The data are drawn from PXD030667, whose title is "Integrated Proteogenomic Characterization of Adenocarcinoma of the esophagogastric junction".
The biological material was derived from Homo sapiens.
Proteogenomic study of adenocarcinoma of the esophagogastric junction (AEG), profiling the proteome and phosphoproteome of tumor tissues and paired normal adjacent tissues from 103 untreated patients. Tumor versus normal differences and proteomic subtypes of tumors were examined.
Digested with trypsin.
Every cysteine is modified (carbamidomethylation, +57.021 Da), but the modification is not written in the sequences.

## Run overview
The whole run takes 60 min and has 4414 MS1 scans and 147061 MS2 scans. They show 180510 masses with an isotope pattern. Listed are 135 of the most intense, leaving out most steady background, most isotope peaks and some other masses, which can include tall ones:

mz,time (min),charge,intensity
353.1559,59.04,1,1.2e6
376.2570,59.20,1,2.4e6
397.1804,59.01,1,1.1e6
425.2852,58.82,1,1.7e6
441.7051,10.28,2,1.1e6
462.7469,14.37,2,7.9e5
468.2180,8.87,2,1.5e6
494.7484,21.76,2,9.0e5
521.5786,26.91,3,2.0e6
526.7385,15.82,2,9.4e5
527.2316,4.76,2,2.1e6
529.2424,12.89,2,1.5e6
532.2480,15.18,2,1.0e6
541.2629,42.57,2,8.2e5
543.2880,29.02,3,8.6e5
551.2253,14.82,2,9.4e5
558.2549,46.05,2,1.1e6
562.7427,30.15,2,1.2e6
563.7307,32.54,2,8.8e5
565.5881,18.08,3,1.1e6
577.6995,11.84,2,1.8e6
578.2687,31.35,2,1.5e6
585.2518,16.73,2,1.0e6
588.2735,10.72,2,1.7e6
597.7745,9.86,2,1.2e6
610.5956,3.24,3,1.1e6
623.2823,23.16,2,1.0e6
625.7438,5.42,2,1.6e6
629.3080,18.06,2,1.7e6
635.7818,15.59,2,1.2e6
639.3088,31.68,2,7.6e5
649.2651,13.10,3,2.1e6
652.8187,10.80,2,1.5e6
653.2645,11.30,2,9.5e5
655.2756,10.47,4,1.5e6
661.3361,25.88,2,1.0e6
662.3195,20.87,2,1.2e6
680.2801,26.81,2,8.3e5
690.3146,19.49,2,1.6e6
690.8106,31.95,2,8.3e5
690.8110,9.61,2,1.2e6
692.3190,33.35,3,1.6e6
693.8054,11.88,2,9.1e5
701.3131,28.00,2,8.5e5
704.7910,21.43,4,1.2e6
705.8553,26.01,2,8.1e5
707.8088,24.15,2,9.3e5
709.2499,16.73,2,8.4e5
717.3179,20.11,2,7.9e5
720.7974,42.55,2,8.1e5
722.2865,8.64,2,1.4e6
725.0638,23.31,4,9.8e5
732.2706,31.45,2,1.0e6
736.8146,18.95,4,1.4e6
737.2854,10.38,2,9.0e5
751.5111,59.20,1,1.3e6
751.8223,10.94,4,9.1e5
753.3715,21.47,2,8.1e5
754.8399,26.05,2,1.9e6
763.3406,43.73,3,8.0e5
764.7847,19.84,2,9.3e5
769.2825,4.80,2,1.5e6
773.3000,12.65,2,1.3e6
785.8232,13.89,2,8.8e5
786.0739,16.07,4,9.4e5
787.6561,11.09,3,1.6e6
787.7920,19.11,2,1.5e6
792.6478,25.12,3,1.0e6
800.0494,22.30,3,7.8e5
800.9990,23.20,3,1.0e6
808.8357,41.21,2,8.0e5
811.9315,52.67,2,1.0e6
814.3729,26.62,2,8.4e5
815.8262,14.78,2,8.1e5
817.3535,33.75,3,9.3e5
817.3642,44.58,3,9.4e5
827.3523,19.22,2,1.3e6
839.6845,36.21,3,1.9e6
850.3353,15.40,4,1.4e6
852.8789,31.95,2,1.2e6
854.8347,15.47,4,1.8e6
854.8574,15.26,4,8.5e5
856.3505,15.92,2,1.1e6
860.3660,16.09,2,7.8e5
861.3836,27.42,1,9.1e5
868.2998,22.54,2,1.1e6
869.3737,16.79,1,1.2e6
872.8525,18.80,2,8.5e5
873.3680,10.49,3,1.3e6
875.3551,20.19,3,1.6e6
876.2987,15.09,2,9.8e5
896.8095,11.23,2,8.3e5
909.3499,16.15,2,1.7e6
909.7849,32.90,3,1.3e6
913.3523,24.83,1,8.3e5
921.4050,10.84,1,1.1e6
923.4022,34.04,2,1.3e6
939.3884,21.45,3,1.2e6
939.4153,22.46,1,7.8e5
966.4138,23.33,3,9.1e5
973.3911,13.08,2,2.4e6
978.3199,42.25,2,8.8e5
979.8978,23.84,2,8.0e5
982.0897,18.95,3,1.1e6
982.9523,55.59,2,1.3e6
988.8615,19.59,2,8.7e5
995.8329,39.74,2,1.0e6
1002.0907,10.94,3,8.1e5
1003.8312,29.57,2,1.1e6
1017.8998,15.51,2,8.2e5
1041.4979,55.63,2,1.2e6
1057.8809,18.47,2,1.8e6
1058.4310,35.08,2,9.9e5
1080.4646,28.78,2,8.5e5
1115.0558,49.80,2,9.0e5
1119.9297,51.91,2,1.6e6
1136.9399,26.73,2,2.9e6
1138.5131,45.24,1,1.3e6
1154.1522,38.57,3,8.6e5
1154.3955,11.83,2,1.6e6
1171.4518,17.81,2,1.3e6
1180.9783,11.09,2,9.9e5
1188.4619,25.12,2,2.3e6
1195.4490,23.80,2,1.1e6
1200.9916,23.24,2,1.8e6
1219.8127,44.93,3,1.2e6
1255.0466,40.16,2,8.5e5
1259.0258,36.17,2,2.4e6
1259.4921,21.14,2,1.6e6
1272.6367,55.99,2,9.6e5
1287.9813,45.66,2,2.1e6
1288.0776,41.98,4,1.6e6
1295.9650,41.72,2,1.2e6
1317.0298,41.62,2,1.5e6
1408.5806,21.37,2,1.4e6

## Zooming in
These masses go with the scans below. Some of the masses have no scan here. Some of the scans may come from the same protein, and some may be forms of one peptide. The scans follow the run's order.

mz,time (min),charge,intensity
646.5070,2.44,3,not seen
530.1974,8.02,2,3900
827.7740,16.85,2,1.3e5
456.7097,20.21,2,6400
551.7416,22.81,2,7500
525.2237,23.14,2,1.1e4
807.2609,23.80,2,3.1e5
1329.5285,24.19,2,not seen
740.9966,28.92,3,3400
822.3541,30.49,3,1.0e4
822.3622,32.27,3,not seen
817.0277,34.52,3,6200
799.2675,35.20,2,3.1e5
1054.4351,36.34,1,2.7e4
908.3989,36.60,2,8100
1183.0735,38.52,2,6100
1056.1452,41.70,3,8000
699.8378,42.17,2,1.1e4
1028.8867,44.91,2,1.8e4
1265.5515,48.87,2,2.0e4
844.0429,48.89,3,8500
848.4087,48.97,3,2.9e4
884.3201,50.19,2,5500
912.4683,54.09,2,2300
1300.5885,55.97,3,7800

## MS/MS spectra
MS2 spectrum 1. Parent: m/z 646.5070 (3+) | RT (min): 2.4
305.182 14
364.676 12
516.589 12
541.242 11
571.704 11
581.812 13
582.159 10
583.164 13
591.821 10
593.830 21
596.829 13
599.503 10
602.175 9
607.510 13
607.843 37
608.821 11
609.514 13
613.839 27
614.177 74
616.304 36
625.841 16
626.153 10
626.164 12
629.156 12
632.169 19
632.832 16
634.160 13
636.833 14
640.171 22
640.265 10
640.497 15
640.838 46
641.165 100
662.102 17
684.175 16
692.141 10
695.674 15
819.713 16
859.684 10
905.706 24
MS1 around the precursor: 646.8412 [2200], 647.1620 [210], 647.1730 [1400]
Ranked matches: unassigned

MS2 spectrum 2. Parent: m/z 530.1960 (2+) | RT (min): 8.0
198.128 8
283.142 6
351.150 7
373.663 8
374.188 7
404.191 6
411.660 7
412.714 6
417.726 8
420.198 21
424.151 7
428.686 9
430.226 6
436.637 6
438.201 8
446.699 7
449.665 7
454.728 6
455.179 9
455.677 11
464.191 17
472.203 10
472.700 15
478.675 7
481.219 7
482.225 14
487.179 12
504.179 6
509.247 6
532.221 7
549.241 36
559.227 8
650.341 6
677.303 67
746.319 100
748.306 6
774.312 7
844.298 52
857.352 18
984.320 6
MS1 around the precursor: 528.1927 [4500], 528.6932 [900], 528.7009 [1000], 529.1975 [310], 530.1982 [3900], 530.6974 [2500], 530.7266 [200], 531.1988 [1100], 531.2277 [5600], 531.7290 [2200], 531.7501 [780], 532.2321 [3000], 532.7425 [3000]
Ranked matches:
1. SQS[Phospho]QENMR, probability 99%
From: Synaptojanin-1 (SYNJ1, O43426)
Peaks accounted for: y6-H3PO4 (746.319), y5 (677.303), y6 (844.298), y4 (549.241), y3 (420.198), y6-H3PO4²⁺ (373.663), p-H3PO4²⁺ (481.219), y4-NH3 (532.221)

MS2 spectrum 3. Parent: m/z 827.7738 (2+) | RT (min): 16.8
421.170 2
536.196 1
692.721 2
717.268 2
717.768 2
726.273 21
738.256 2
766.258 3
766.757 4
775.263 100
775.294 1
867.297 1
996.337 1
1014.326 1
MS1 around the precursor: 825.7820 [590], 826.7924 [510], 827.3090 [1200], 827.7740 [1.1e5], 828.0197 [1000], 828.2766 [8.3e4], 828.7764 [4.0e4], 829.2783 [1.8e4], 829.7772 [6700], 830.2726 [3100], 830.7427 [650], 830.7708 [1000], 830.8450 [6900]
Ranked matches:
1. KEES[Phospho]EESDDDMGFG, probability 35%
2. KEESEES[Phospho]DDDMGFG, probability 20%
3. other, probability 45%
From: Large ribosomal subunit protein P2 (RPLP2, P05387) (or a close relative), if the peptide is right
Peaks accounted for (first sequence): b8 (1014.326), b8-H2O (996.337)

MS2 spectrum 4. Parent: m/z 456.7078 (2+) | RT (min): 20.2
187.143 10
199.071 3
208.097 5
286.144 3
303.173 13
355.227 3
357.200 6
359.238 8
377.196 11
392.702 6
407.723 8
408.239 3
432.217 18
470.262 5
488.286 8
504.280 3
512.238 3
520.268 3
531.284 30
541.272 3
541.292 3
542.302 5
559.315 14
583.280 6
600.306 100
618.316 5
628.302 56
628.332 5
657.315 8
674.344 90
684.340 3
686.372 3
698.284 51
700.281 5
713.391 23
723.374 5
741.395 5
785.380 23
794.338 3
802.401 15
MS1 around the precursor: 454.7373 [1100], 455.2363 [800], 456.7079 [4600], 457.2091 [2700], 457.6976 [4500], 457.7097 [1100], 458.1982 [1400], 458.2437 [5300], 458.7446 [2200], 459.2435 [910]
Ranked matches:
1. TLS[Phospho]VEQR, probability 99%
From: E3 ubiquitin-protein ligase RNF123 (RNF123, Q5XPI4)
Peaks accounted for: y5-H3PO4 (600.306), y5 (698.284), y4 (531.284), y6-H3PO4 (713.391), y3 (432.217), y2 (303.173), a2 (187.143), p-H3PO4²⁺ (407.723), y6-H3PO4²⁺ (357.200), y6-NH3 (794.338)

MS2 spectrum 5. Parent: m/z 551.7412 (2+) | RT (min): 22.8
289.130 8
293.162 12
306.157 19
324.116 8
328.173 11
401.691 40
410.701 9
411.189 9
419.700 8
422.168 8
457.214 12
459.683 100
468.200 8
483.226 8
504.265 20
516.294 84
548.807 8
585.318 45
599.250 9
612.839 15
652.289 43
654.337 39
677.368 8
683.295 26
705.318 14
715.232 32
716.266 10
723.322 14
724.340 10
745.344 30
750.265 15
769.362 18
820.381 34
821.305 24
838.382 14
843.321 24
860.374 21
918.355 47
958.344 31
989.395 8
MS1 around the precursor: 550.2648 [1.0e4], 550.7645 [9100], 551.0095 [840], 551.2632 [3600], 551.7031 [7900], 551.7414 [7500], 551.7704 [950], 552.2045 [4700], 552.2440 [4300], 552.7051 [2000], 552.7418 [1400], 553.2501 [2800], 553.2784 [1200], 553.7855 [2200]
Ranked matches:
1. LAPATS[Phospho]YDGK, probability 65%
2. LAPAT[Phospho]SYDGK, probability 25%
From: FHF complex subunit HOOK-interacting protein 2B (FHIP2B, Q86V87)
Peaks accounted for (first sequence): y8²⁺ (459.683), y8 (918.355), y6-H3PO4 (652.289), y8-H3PO4 (820.381), internal PATS[Phospho]YD (715.232), y7 (821.305), y6 (750.265), y7-H3PO4 (723.322), y9 (989.395)

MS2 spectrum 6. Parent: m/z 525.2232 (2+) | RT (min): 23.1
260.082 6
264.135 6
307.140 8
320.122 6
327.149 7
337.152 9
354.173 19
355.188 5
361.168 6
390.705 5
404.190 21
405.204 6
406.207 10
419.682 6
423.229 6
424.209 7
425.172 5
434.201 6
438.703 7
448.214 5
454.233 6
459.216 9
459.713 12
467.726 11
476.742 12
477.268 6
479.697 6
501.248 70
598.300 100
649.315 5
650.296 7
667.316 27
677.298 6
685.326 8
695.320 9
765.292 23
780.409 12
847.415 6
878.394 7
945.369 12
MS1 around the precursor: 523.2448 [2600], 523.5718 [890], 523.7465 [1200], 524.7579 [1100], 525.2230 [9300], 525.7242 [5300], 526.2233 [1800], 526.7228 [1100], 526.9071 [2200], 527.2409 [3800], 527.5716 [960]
Ranked matches:
1. NGLS[Phospho]PPPCK, probability 99%
From: Epithelial splicing regulatory protein 1 (ESRP1, Q6NXG1)
Peaks accounted for: y5 (598.300), y4 (501.248), y6-H3PO4 (667.316), y6 (765.292), y3 (404.190), b4-H3PO4 (354.173), y7-H3PO4 (780.409), y2 (307.140), y7 (878.394), y7-H3PO4²⁺ (390.705)

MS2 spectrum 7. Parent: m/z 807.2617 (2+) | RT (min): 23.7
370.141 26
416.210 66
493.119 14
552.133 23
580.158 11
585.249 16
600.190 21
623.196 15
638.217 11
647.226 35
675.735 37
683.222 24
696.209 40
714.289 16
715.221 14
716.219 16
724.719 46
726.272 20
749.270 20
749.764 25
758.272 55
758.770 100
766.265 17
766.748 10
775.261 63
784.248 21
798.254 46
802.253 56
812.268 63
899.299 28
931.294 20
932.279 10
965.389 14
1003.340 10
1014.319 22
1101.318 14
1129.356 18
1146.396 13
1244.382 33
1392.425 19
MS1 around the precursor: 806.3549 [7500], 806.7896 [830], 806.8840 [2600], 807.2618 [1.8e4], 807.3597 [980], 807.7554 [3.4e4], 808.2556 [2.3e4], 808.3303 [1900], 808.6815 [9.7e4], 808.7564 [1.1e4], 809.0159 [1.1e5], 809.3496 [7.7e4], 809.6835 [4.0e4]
Ranked matches:
1. KEES[Phospho]EESDDDM[Oxidation]GF, probability 99%
From: Large ribosomal subunit protein P2 (RPLP2, P05387) (or a close relative)
Peaks accounted for: p-H3PO4²⁺ iso1 (758.770), p-CH4SO²⁺ (775.261), b6 (812.268), y7 (802.253), p-H3PO4²⁺ (758.272), p-H2O²⁺ (798.254), b12²⁺ (724.719), b11²⁺ (696.209), b12-H3PO4²⁺ (675.735), b11-H3PO4²⁺ (647.226), b10 (1244.382), b7 (899.299), y3 (370.141), b5 (683.222), b8 (1014.319), y7-H2O (784.248), y5 (600.190), y8 (931.294), b9 (1129.356), b5-H3PO4 (585.249), b6-H3PO4 (714.289), y6 (715.221), internal DDDM[Oxidation] (493.119), b10-H3PO4 (1146.396)

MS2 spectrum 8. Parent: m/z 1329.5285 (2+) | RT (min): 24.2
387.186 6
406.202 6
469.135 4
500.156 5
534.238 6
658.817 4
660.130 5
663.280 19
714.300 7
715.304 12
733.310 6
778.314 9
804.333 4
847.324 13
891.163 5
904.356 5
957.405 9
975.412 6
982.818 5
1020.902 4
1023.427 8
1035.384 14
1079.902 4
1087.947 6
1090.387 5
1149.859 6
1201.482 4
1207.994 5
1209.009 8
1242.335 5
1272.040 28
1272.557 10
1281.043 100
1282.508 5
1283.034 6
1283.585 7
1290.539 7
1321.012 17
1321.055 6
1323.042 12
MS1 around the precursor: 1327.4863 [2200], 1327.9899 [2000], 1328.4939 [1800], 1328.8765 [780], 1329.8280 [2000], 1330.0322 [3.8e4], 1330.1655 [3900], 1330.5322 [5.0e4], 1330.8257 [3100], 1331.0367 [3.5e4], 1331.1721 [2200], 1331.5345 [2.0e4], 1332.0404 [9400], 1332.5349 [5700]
Ranked matches:
1. EEKESKDKPEIEDVGS[Phospho]DEEEEK, probability 70%
2. EEKES[Phospho]KDKPEIEDVGSDEEEEK, probability 15%
From: Heat shock protein HSP 90-alpha A2 (HSP90AA2P, Q14568)
Peaks accounted for (first sequence): y5 (663.280), y7-H3PO4 (847.324), y6 (778.314), y4 (534.238), b3 (387.186), p-NH3²⁺ (1321.055), y8-H3PO4 (904.356)

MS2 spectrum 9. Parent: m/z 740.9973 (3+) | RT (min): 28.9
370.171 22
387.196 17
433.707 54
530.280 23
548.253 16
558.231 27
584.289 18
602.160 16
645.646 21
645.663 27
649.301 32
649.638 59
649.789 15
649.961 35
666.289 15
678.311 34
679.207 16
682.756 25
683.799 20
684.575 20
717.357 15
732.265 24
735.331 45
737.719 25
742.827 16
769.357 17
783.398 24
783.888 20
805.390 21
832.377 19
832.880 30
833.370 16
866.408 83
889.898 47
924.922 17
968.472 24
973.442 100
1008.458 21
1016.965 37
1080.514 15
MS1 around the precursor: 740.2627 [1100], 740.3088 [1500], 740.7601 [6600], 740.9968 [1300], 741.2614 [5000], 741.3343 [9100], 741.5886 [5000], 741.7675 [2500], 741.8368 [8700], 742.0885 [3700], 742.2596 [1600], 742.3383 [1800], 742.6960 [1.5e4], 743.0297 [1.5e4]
Ranked matches:
1. GMSPANPSLHS[Phospho]PVPDASHSPR, probability 90%
From: Mediator of RNA polymerase II transcription subunit 14 (MED14, O60244)
Peaks accounted for: y18²⁺ (973.442), y8 (866.408), y18³⁺ iso1 (649.638), y8²⁺ (433.707), p-NH3³⁺ (735.331), y19²⁺ (1016.965), y19³⁺ (678.311), y18³⁺ (649.301), y15²⁺ iso1 (832.880), b6 (558.231), y15-H3PO4²⁺ (783.398), internal SPAN (370.171), y19-NH3²⁺ (1008.458), y12²⁺ (683.799), y15²⁺ (832.377), y7 (769.357), y17²⁺ (924.922)

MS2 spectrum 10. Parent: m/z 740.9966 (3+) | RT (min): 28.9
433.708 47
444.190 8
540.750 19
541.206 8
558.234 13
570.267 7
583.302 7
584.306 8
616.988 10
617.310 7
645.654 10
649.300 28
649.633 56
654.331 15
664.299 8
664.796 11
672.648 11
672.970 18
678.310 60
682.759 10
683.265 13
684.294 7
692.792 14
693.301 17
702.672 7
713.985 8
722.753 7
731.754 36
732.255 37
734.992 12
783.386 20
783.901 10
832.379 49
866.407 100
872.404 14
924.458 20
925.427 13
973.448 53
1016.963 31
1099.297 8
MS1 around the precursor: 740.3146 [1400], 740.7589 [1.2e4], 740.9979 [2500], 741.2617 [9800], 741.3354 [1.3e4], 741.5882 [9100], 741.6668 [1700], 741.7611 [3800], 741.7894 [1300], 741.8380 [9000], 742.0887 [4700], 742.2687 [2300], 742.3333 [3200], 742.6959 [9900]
Same precursor as scan 9 and at about the same time. Recurring here: that scan's b6, y8, y8²⁺, y15²⁺, y18²⁺, y18³⁺, y19²⁺ and y19³⁺.
Ranked matches:
1. GMSPANPSLHS[Phospho]PVPDASHSPR, probability 85%
2. other, probability 15%
From: Mediator of RNA polymerase II transcription subunit 14 (MED14, O60244)
Peaks accounted for: y8 (866.407), y19³⁺ (678.310), y18³⁺ iso1 (649.633), y18²⁺ (973.448), y15²⁺ (832.379), y8²⁺ (433.708), y19²⁺ (1016.963), y18³⁺ (649.300), y18-H3PO4²⁺ (924.458), y15-H3PO4²⁺ (783.386), y6 (654.331), b6 (558.234), p-H2O³⁺ (734.992), b5 (444.190), b6-NH3 (541.206)

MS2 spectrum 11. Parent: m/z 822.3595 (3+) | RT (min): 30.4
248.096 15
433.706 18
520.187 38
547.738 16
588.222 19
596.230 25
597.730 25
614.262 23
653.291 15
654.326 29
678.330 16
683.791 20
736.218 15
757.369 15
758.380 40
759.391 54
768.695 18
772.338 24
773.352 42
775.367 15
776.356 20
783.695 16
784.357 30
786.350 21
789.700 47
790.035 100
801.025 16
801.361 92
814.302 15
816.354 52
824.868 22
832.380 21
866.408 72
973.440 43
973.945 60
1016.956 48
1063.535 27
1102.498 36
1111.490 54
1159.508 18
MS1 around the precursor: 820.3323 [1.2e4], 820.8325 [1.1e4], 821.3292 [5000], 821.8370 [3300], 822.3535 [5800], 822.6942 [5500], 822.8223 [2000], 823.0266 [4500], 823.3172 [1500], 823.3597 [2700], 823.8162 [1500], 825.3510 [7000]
Compared with scan 9, this peptide measures about 244.09 Da heavier. The peaks in common include that scan's y8, y8²⁺, y12²⁺, y15²⁺, y18²⁺ and y19²⁺.
Ranked matches:
1. M[Oxidation]PGMSPANPSLHS[Phospho]PVPDASHSPR, probability 65%
2. MPGM[Oxidation]SPANPSLHS[Phospho]PVPDASHSPR, probability 25%
From: Mediator of RNA polymerase II transcription subunit 14 (MED14, O60244)
Peaks accounted for (first sequence): p-H3PO4³⁺ iso1 (790.035), y8 (866.408), y18²⁺ iso1 (973.945), p-H2O³⁺ (816.354), y19²⁺ (1016.956), p-H3PO4³⁺ (789.700), y18²⁺ (973.440), b5 (520.187), y6 (654.326), y15²⁺ (832.380), y12²⁺ (683.791), y8²⁺ (433.706), y22²⁺ (1159.508), p-CH4SO³⁺ (801.025), b13-H3PO4²⁺ (653.291)

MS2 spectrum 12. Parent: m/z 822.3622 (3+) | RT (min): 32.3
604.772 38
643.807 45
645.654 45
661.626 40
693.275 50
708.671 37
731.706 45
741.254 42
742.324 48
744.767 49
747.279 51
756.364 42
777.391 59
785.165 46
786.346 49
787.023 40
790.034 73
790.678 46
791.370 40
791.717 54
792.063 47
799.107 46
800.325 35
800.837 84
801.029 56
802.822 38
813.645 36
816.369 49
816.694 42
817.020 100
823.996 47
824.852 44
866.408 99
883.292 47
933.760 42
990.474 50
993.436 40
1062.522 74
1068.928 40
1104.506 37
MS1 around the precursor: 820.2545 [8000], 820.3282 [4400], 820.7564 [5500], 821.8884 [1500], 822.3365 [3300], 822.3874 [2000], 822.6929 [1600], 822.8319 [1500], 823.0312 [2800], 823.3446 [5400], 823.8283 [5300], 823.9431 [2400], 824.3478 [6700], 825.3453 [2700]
Ranked matches:
1. MPGM[Oxidation]S[Phospho]PANPSLHSPVPDASHSPR, probability 20%
2. M[Oxidation]PGMS[Phospho]PANPSLHSPVPDASHSPR, probability 15%
3. M[Oxidation]PGMSPANPSLHS[Phospho]PVPDASHSPR, probability 15%
4. M[Oxidation]PGMSPANPS[Phospho]LHSPVPDASHSPR, probability 10%
5. other, probability 40%
From: Mediator of RNA polymerase II transcription subunit 14 (MED14, O60244), if the peptide is right
Peaks accounted for (first sequence): y8 (866.408), y10 (1062.522), p-CH4SO³⁺ (801.029), b13-H2O²⁺ (693.275), p-H2O³⁺ (816.369), y12²⁺ (643.807), p-NH3³⁺ (816.694), b15²⁺ (800.325)

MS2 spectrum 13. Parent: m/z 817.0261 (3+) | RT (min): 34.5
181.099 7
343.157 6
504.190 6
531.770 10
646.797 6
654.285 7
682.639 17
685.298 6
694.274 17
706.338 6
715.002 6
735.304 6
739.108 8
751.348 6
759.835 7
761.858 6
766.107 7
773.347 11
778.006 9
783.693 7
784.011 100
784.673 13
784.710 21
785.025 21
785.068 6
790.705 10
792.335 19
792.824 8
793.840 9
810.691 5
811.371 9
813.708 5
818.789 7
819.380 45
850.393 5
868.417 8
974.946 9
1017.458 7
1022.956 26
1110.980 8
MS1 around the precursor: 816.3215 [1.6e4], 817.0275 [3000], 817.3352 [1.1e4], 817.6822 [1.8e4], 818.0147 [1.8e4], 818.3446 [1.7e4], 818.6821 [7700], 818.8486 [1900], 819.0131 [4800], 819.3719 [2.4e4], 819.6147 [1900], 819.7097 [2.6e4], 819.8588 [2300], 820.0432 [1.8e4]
Ranked matches:
1. MPGMSPANPSLHS[Phospho]PVPDASHSPR, probability 35%
2. MPGMSPANPS[Phospho]LHSPVPDASHSPR, probability 10%
3. MPGMSPANPSLHSPVPDASHS[Phospho]PR, probability 5%
4. other, probability 50%
From: Mediator of RNA polymerase II transcription subunit 14 (MED14, O60244), if the peptide is right
Peaks accounted for (first sequence): b15²⁺ (792.335), b13²⁺ (694.274), y22³⁺ (773.347), y10²⁺ (531.770), y21²⁺ (1110.980), y7-H2O (751.348), b5 (504.190)

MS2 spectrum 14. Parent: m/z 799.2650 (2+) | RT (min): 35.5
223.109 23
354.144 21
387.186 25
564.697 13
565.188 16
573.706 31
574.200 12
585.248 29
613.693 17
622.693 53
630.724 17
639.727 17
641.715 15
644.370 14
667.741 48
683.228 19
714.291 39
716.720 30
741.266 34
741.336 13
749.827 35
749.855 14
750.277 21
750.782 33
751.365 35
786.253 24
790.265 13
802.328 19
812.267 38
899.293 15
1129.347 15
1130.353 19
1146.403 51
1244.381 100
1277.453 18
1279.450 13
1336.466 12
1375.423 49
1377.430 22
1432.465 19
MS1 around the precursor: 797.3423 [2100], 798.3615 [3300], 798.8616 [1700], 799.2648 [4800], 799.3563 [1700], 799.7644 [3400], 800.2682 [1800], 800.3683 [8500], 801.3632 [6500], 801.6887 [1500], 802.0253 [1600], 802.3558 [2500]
Against scan 7, this peptide measures about 15.99 Da lighter. The peaks in common include that scan's b5, b6, b7, b9 and b10. Moved by the same mass, divided by the ion's charge: that scan's b12²⁺ to 716.720, y3 to 354.144, y7 to 786.253.
Ranked matches:
1. KEES[Phospho]EESDDDMGF, probability 99%
From: Large ribosomal subunit protein P2 (RPLP2, P05387) (or a close relative)
Peaks accounted for: b10 (1244.381), b10²⁺ (622.693), b10-H3PO4 (1146.403), b11 (1375.423), b12-H3PO4²⁺ (667.741), b6-H3PO4 (714.291), b6 (812.267), p-H3PO4²⁺ iso1 (750.782), b10-H3PO4²⁺ (573.706), b12²⁺ (716.720), b5-H3PO4 (585.248), b3 (387.186), y7 (786.253), y2 (223.109), p-H3PO4²⁺ (750.277), y3 (354.144), b9 iso1 (1130.353), b5 (683.228), b12 (1432.465), b11-H3PO4 (1277.453), b10-H2O²⁺ (613.693), b9²⁺ (565.188), b7 (899.293), b9 (1129.347), p-H2O²⁺ (790.265)

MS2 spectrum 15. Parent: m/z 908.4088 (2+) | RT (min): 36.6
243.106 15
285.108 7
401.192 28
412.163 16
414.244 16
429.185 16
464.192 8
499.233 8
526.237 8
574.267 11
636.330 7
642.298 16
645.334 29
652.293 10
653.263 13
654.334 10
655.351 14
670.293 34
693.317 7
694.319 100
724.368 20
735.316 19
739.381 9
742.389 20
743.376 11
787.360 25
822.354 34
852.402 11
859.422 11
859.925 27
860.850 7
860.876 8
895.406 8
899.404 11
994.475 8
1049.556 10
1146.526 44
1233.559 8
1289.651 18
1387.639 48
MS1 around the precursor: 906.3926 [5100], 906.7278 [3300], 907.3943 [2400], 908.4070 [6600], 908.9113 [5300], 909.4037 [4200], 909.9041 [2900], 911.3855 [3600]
Ranked matches:
1. AGNWPGSPQVSGPS[Phospho]PAAR, probability 80%
2. AGNWPGSPQVS[Phospho]GPSPAAR, probability 20%
From: Mediator of RNA polymerase II transcription subunit 14 (MED14, O60244)
Peaks accounted for (first sequence): y14²⁺ (694.319), y14 (1387.639), y11 (1146.526), b7 (670.293), y8 (822.354), y14-H3PO4²⁺ (645.334), a4 (401.192), y15²⁺ (787.360), y8-H3PO4 (724.368), y7 (735.316), y14-H3PO4 (1289.651), y4 (414.244), a7 (642.298), b4-NH3 (412.163), b4 (429.185), b3 (243.106), b7-NH3 (653.263), p-H3PO4²⁺ (859.422), p-H2O²⁺ (899.404), b7-H2O (652.293), b5 (526.237), b9 (895.406), y12 (1233.559), b10 (994.475)

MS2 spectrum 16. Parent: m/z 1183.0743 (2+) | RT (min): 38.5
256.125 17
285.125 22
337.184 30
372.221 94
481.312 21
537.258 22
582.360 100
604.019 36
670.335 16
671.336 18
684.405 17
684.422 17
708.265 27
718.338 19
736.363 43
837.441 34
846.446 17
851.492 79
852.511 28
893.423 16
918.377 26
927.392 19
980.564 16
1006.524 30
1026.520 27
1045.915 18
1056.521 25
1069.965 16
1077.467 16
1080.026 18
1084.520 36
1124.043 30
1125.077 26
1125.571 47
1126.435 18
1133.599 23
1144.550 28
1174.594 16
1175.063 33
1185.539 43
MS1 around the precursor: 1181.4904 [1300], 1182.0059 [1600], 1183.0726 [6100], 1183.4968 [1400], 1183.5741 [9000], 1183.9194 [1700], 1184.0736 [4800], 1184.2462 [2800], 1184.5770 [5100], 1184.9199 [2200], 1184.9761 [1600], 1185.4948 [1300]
Ranked matches:
1. TPGPPSAQSS[Phospho]PIDAQPATPLPQK, probability 70%
2. TPGPPSAQS[Phospho]SPIDAQPATPLPQK, probability 15%
From: Synaptojanin-1 (SYNJ1, O43426)
Peaks accounted for (first sequence): y5 (582.360), y3 (372.221), y8 (851.492), b8 (736.363), y20-H3PO4²⁺ (1006.524), y22-NH3²⁺ (1124.043), b6 (537.258), b8-H2O (718.338), b3 (256.125)

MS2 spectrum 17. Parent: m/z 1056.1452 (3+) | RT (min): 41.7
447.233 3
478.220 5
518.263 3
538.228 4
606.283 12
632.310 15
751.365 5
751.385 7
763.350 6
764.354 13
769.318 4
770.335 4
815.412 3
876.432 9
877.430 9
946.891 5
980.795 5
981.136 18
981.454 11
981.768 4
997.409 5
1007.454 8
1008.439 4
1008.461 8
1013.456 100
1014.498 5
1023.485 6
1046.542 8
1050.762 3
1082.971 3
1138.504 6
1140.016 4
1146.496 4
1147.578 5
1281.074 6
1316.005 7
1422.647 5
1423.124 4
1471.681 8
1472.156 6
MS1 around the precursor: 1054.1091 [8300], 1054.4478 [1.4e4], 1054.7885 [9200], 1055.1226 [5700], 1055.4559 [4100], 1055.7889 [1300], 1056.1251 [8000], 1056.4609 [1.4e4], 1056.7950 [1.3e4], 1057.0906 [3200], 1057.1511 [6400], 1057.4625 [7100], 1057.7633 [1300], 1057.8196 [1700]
Ranked matches:
1. GAPPPGEPGLS[Phospho]HSGSEQPEQTGLLMGGASGGAR, probability 35%
2. GAPPPGEPGLSHS[Phospho]GSEQPEQTGLLMGGASGGAR, probability 30%
3. GAPPPGEPGLSHSGS[Phospho]EQPEQTGLLMGGASGGAR, probability 25%
From: Basal cell adhesion molecule (BCAM, P50895)
Peaks accounted for (first sequence): y31³⁺ (1013.456), y8 (632.310), b7 (606.283), y10 (876.432), y10 iso1 (877.430), y12 (1046.542), y26²⁺ (1281.074), y23-H2O²⁺ (1138.504), y9 (763.350), p-H3PO4³⁺ (1023.485), y29²⁺ (1422.647), y16²⁺ (751.365), y13 (1147.578), b16²⁺ (769.318), y17²⁺ (815.412), y5 (447.233), y6 (518.263)

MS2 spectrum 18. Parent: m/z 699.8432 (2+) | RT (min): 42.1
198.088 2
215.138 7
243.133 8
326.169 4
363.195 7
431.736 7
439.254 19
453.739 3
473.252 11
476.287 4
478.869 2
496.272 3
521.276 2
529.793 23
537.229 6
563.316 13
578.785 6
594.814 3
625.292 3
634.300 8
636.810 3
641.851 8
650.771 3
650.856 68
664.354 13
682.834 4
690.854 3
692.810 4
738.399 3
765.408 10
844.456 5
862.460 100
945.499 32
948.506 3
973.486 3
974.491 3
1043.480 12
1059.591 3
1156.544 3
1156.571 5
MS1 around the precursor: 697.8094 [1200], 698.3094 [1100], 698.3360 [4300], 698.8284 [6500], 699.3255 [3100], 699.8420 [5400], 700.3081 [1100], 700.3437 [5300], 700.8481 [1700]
Ranked matches:
1. LELT[Phospho]PTTSLSTR, probability 99%
From: Substance-K receptor (TACR2, P21452)
Peaks accounted for: y8 (862.460), p-H3PO4²⁺ (650.856), y9-H3PO4 (945.499), y10-H3PO4²⁺ (529.793), b4-H3PO4 (439.254), y6 (664.354), y5 (563.316), y9 (1043.480), y9-H3PO4²⁺ (473.252), y7 (765.408), b2 (243.133), y11-H2O²⁺ (634.300), y8²⁺ (431.736), y3 (363.195), a2 (215.138), y10²⁺ (578.785), b4 (537.229), y8-H2O (844.456), y10 (1156.571), y4 (476.287), b7-H3PO4 (738.399), p-H2O²⁺ (690.854)

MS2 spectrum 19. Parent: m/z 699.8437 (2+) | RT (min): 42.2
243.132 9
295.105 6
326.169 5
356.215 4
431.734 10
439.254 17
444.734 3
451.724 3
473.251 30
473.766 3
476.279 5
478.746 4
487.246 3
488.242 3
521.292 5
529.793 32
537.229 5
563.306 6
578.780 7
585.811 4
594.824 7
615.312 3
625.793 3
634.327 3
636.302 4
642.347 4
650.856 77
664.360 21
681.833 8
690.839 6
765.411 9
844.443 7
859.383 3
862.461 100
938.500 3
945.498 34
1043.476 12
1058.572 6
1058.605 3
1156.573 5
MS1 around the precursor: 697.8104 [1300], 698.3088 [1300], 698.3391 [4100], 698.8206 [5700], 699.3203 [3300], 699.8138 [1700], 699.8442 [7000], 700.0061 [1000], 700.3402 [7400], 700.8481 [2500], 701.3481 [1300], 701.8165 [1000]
Same precursor as scan 18 and at about the same time. Recurring here: scan 18's y5, y6, y7, y8, y8²⁺, y9, y10 and y10²⁺.
Ranked matches:
1. LELT[Phospho]PTTSLSTR, probability 99%
From: Substance-K receptor (TACR2, P21452)
Peaks accounted for: y8 (862.461), p-H3PO4²⁺ (650.856), y9-H3PO4 (945.498), y10-H3PO4²⁺ (529.793), y9-H3PO4²⁺ (473.251), y6 (664.360), b4-H3PO4 (439.254), y9 (1043.476), y8²⁺ (431.734), y7 (765.411), b2 (243.132), y8-H2O (844.443), y10²⁺ (578.780), internal LT[Phospho] (295.105), y10-H3PO4 (1058.572), p-H2O²⁺ (690.839), y5 (563.306), y10 (1156.573), y4 (476.279), b4 (537.229), b3 (356.215)

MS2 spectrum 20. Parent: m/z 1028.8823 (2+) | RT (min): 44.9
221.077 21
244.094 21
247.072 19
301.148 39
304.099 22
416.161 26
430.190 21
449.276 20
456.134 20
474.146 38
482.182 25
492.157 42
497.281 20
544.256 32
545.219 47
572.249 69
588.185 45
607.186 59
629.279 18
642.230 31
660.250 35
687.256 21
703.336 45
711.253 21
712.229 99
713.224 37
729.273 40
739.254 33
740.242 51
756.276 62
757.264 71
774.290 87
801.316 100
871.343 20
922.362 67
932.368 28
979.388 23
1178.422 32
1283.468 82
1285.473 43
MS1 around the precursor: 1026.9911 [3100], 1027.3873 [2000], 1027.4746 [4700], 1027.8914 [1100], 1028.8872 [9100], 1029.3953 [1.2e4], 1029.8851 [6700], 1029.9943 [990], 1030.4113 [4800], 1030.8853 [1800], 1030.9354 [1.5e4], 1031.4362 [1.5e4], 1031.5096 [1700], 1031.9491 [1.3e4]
Ranked matches:
1. SVNEDDNPPS[Phospho]PIGGDMMDS, probability 99%
From: Mediator of RNA polymerase II transcription subunit 14 (MED14, O60244)
Peaks accounted for: y7 (712.229), b7 (774.290), y12 (1283.468), b7-NH3 (757.264), internal PPS[Phospho]PI (572.249), y9 (922.362), b7-H2O (756.276), b5 (545.219), b3 (301.148), internal NEDD (474.146), b6 (660.250), b6-H2O (642.230), y2 (221.077), internal NE (244.094), b4 (430.190), b8 (871.343)

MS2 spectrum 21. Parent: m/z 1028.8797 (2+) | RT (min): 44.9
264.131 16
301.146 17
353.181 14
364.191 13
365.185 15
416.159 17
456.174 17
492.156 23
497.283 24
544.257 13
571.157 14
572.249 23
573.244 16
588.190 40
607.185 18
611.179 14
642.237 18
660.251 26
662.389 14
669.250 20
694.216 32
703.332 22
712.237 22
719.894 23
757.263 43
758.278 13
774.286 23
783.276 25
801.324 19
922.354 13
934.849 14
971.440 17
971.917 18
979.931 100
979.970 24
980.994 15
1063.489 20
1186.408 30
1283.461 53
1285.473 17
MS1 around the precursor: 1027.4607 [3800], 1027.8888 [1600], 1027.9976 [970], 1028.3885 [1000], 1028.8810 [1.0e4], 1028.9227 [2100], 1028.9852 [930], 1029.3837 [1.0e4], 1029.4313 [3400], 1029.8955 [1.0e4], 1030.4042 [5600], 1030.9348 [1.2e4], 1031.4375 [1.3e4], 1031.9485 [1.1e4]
Same precursor as scan 20 and at about the same time. The peaks in common include scan 20's b3, b6, b7, y7, y9 and y12.
Ranked matches:
1. SVNEDDNPPS[Phospho]PIGGDMMDS, probability 55%
2. SVNEDDNPPSPIGGDMMDS[Phospho], probability 15%
3. other, probability 30%
From: Mediator of RNA polymerase II transcription subunit 14 (MED14, O60244), if the peptide is right
Peaks accounted for (first sequence): y12 (1283.461), b7-NH3 (757.263), y7-H2O (694.216), y11 (1186.408), b6 (660.251), b7 (774.286), y7 (712.237), b6-H2O (642.237), b3 (301.146), y9 (922.354)

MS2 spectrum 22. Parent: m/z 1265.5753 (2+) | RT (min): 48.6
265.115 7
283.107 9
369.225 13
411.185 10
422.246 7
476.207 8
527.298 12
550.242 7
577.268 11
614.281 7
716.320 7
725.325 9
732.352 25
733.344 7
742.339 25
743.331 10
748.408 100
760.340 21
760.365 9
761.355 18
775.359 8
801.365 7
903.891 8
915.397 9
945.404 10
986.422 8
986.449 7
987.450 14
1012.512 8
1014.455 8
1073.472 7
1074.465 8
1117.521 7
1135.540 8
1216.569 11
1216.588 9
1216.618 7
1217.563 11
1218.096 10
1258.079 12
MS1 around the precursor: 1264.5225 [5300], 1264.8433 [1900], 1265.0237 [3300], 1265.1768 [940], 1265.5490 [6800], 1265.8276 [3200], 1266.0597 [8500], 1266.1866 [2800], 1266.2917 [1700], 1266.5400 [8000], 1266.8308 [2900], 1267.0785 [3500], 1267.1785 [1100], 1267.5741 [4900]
Ranked matches:
1. TPPDTTFPEPTCLSAS[Phospho]PPNAPPR, probability 85%
2. TPPDTTFPEPTCLS[Phospho]ASPPNAPPR, probability 5%
From: Rho GTPase-activating protein 10 (ARHGAP10, A1A4S6)
Peaks accounted for (first sequence): y7 (748.408), a7 (732.352), b7-H2O (742.339), b7 (760.340), y3 (369.225), b4 (411.185), y8 (915.397), p-H3PO4²⁺ (1216.588), y10 (1073.472), y21-H3PO4²⁺ (1117.521), b9 (986.449), y4-H2O (422.246)

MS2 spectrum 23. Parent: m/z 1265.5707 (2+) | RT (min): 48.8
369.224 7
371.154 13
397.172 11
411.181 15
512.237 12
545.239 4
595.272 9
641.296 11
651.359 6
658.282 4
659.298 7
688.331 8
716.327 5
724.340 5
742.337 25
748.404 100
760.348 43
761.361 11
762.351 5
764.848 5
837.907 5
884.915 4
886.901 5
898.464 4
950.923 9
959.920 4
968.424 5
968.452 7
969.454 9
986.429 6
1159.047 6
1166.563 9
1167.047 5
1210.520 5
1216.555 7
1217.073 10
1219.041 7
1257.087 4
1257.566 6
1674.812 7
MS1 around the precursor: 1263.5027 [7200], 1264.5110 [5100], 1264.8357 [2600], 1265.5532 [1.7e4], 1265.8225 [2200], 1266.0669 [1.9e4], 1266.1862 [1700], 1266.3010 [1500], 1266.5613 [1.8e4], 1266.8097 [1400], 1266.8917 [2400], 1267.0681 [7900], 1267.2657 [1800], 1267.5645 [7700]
Ranked matches:
1. TPPDTTFPEPTCLSAS[Phospho]PPNAPPR, probability 45%
2. TPPDTTFPEPTCLS[Phospho]ASPPNAPPR, probability 40%
3. other, probability 15%
From: Rho GTPase-activating protein 10 (ARHGAP10, A1A4S6)
Peaks accounted for (first sequence): y7 (748.404), b7 (760.348), b7-H2O (742.337), b4 (411.181), b5 (512.237), y17-NH3²⁺ (950.923), b6-H2O (595.272), internal PPDTTF (659.298), y3 (369.224), y6 (651.359), b9 (986.429), b9-H2O (968.424)

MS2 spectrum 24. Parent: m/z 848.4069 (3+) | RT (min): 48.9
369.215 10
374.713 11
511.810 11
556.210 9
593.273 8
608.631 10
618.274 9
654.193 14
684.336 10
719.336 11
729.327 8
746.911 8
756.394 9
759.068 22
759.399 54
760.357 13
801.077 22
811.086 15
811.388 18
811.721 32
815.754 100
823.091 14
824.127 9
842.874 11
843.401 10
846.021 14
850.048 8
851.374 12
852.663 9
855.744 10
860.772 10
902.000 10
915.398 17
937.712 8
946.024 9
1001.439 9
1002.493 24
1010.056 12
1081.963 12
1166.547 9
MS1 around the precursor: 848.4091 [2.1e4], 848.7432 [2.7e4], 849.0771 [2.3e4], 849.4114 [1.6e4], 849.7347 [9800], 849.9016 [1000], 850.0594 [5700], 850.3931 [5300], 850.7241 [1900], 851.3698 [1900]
Ranked matches:
1. TS[Phospho]PCQSPTISEGPVPSLPIRPSR, probability 40%
2. TSPCQS[Phospho]PTISEGPVPSLPIRPSR, probability 15%
3. other, probability 45%
From: Synaptojanin-1 (SYNJ1, O43426), if the peptide is right
Peaks accounted for (first sequence): p-H3PO4³⁺ (815.754), y21³⁺ iso1 (759.399), y21³⁺ (759.068), b5 (654.193), y9²⁺ (511.810), y17²⁺ (902.000), b5-H3PO4 (556.210)

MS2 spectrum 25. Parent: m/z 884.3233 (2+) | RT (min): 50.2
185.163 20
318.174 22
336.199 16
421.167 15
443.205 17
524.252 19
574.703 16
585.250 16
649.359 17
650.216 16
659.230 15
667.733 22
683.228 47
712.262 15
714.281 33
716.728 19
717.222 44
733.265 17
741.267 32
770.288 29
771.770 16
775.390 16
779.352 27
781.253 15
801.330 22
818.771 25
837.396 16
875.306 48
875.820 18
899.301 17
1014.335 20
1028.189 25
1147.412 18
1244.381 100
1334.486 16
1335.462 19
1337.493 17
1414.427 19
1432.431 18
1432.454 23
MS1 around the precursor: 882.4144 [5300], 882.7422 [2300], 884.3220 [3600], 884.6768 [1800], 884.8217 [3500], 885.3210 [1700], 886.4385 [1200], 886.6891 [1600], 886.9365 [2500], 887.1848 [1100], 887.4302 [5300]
Compared with scan 14, this peptide measures about 170.12 Da heavier. The peaks in common include scan 14's b5, b7, b10, b12 and b12²⁺. Moved by the same mass: that scan's y3 to 524.252 (y5 here).
Ranked matches:
1. KEES[Phospho]EESDDDMGFGL, probability 98%
From: Large ribosomal subunit protein P2 (RPLP2, P05387) (or a close relative)
Peaks accounted for: b10 (1244.381), p-H2O²⁺ (875.306), b5 (683.228), b13-H3PO4²⁺ (741.267), b14²⁺ (818.771), b12 (1432.454), b12-H3PO4²⁺ (667.733), b7-H3PO4 (801.330), b8 (1014.335), y5 (524.252), b12²⁺ (716.728), b12-H2O (1414.427), b7 (899.301), b5-H3PO4 (585.250), b12-H3PO4 (1334.486), b13-H2O²⁺ (781.253)

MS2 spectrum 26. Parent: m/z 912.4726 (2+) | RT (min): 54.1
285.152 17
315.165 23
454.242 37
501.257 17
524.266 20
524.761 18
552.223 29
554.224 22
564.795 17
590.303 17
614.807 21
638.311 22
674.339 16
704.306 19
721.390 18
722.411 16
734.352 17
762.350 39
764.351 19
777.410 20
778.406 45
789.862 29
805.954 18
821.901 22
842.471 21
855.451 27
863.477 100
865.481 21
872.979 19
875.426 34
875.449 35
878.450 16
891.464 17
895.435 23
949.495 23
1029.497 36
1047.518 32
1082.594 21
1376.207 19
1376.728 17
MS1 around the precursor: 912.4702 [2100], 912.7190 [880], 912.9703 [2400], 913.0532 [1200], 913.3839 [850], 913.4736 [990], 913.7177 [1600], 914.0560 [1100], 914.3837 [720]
Ranked matches:
1. DLRS[Phospho]PLIATPTFVADK, probability 90%
From: Nuclear receptor subfamily 2 group C member 2 (NR2C2, P49116)
Peaks accounted for: p-H3PO4²⁺ (863.477), b6 (762.350), b4-H3PO4 (454.242), b9-H2O (1029.497), b7 (875.449), b9 (1047.518), b4 (552.223), y3-H2O (315.165), y9 (949.495), b11-NH3²⁺ (614.807), y7 (777.410), b9²⁺ (524.266), y15-H3PO4²⁺ (805.954), a6 (734.352), y8 (878.450)

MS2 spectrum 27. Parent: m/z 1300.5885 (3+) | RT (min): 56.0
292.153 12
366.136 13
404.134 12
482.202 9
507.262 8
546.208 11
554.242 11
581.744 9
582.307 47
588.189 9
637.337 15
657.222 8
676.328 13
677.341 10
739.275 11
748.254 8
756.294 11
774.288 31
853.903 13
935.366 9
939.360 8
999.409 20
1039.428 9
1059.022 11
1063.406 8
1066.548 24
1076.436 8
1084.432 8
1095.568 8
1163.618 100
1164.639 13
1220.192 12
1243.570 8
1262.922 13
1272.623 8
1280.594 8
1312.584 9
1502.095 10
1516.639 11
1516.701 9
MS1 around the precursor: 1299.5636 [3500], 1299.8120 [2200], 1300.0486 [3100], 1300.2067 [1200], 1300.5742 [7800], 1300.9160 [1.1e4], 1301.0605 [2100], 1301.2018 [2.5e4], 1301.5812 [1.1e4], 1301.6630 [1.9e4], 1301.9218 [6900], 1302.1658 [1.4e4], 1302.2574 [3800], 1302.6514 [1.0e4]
Ranked matches:
1. SVNEDDNPPS[Phospho]PIGGDMM[Oxidation]DSLISQLQPPPQQQPFPK, probability 20%
2. SVNEDDNPPS[Phospho]PIGGDM[Oxidation]MDSLISQLQPPPQQQPFPK, probability 20%
3. SVNEDDNPPSPIGGDM[Oxidation]MDSLIS[Phospho]QLQPPPQQQPFPK, probability 5%
4. other, probability 55%
From: Mediator of RNA polymerase II transcription subunit 14 (MED14, O60244), if the peptide is right
Peaks accounted for (first sequence): y10 (1163.618), y10²⁺ (582.307), b7 (774.288), y9 (1066.548), b7-H2O (756.294)

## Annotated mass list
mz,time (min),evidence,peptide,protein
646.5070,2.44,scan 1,unknown,-
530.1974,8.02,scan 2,SQS[Phospho]QENMR,SYNJ1
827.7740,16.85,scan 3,KEES[Phospho]EESDDDMGFG (only a guess),"RPLP2 (or a close relative), if the peptide is right"
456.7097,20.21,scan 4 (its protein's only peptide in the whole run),TLS[Phospho]VEQR,RNF123 (rests on one peptide)
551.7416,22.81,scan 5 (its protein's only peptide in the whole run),LAPATS[Phospho]YDGK (site uncertain),FHIP2B (rests on one peptide)
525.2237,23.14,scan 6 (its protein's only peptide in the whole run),NGLS[Phospho]PPPCK,ESRP1 (rests on one peptide)
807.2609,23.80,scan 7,KEES[Phospho]EESDDDM[Oxidation]GF,RPLP2 (or a close relative)
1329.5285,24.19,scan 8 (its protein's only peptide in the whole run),EEKESKDKPEIEDVGS[Phospho]DEEEEK (site uncertain),HSP90AA2P (rests on one peptide)
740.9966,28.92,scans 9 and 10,GMSPANPSLHS[Phospho]PVPDASHSPR,MED14
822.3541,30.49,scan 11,M[Oxidation]PGMSPANPSLHS[Phospho]PVPDASHSPR (site uncertain),MED14
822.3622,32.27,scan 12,MPGM[Oxidation]S[Phospho]PANPSLHSPVPDASHSPR (only a guess),"MED14, if the peptide is right"
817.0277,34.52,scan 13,MPGMSPANPSLHS[Phospho]PVPDASHSPR (only a guess),"MED14, if the peptide is right"
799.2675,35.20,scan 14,KEES[Phospho]EESDDDMGF,RPLP2 (or a close relative)
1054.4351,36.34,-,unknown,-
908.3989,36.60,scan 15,AGNWPGSPQVSGPS[Phospho]PAAR (site uncertain),MED14
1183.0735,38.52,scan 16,TPGPPSAQSS[Phospho]PIDAQPATPLPQK (site uncertain),SYNJ1
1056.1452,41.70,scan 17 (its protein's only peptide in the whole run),GAPPPGEPGLS[Phospho]HSGSEQPEQTGLLMGGASGGAR (site uncertain),BCAM (rests on one peptide)
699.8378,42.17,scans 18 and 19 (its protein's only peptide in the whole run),LELT[Phospho]PTTSLSTR,TACR2 (rests on one peptide)
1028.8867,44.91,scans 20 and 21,SVNEDDNPPS[Phospho]PIGGDMMDS,MED14
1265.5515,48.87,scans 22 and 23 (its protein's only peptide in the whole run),TPPDTTFPEPTCLSAS[Phospho]PPNAPPR (site uncertain),ARHGAP10 (rests on one peptide)
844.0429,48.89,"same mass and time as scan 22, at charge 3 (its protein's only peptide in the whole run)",TPPDTTFPEPTCLSAS[Phospho]PPNAPPR (site uncertain),ARHGAP10 (rests on one peptide)
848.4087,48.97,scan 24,TS[Phospho]PCQSPTISEGPVPSLPIRPSR (only a guess),"SYNJ1, if the peptide is right"
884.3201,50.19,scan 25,KEES[Phospho]EESDDDMGFGL,RPLP2 (or a close relative)
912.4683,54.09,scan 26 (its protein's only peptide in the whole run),DLRS[Phospho]PLIATPTFVADK,NR2C2 (rests on one peptide)
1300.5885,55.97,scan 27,SVNEDDNPPS[Phospho]PIGGDMM[Oxidation]DSLISQLQPPPQQQPFPK (only a guess),"MED14, if the peptide is right"

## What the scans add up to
- Scans 2 and 16: 2 peptides of Synaptojanin-1 (SYNJ1, O43426). These scans cover residues 1075-1097 and 1383-1390 of its 1573 residues. Scan 24 may belong here too.
- Scans 7, 14 and 25: 2 peptides of Large ribosomal subunit protein P2 (RPLP2, P05387). These scans cover residues 99-113 of its 115 residues. Each could also come from a close relative. Scan 3 may belong here too.
- Scans 9, 10, 11, 15 and 20: 4 peptides of Mediator of RNA polymerase II transcription subunit 14 (MED14, O60244). These scans cover residues 977-995 and 1106-1146 of its 1454 residues. Scans 12, 13, 21 and 27 may belong here too.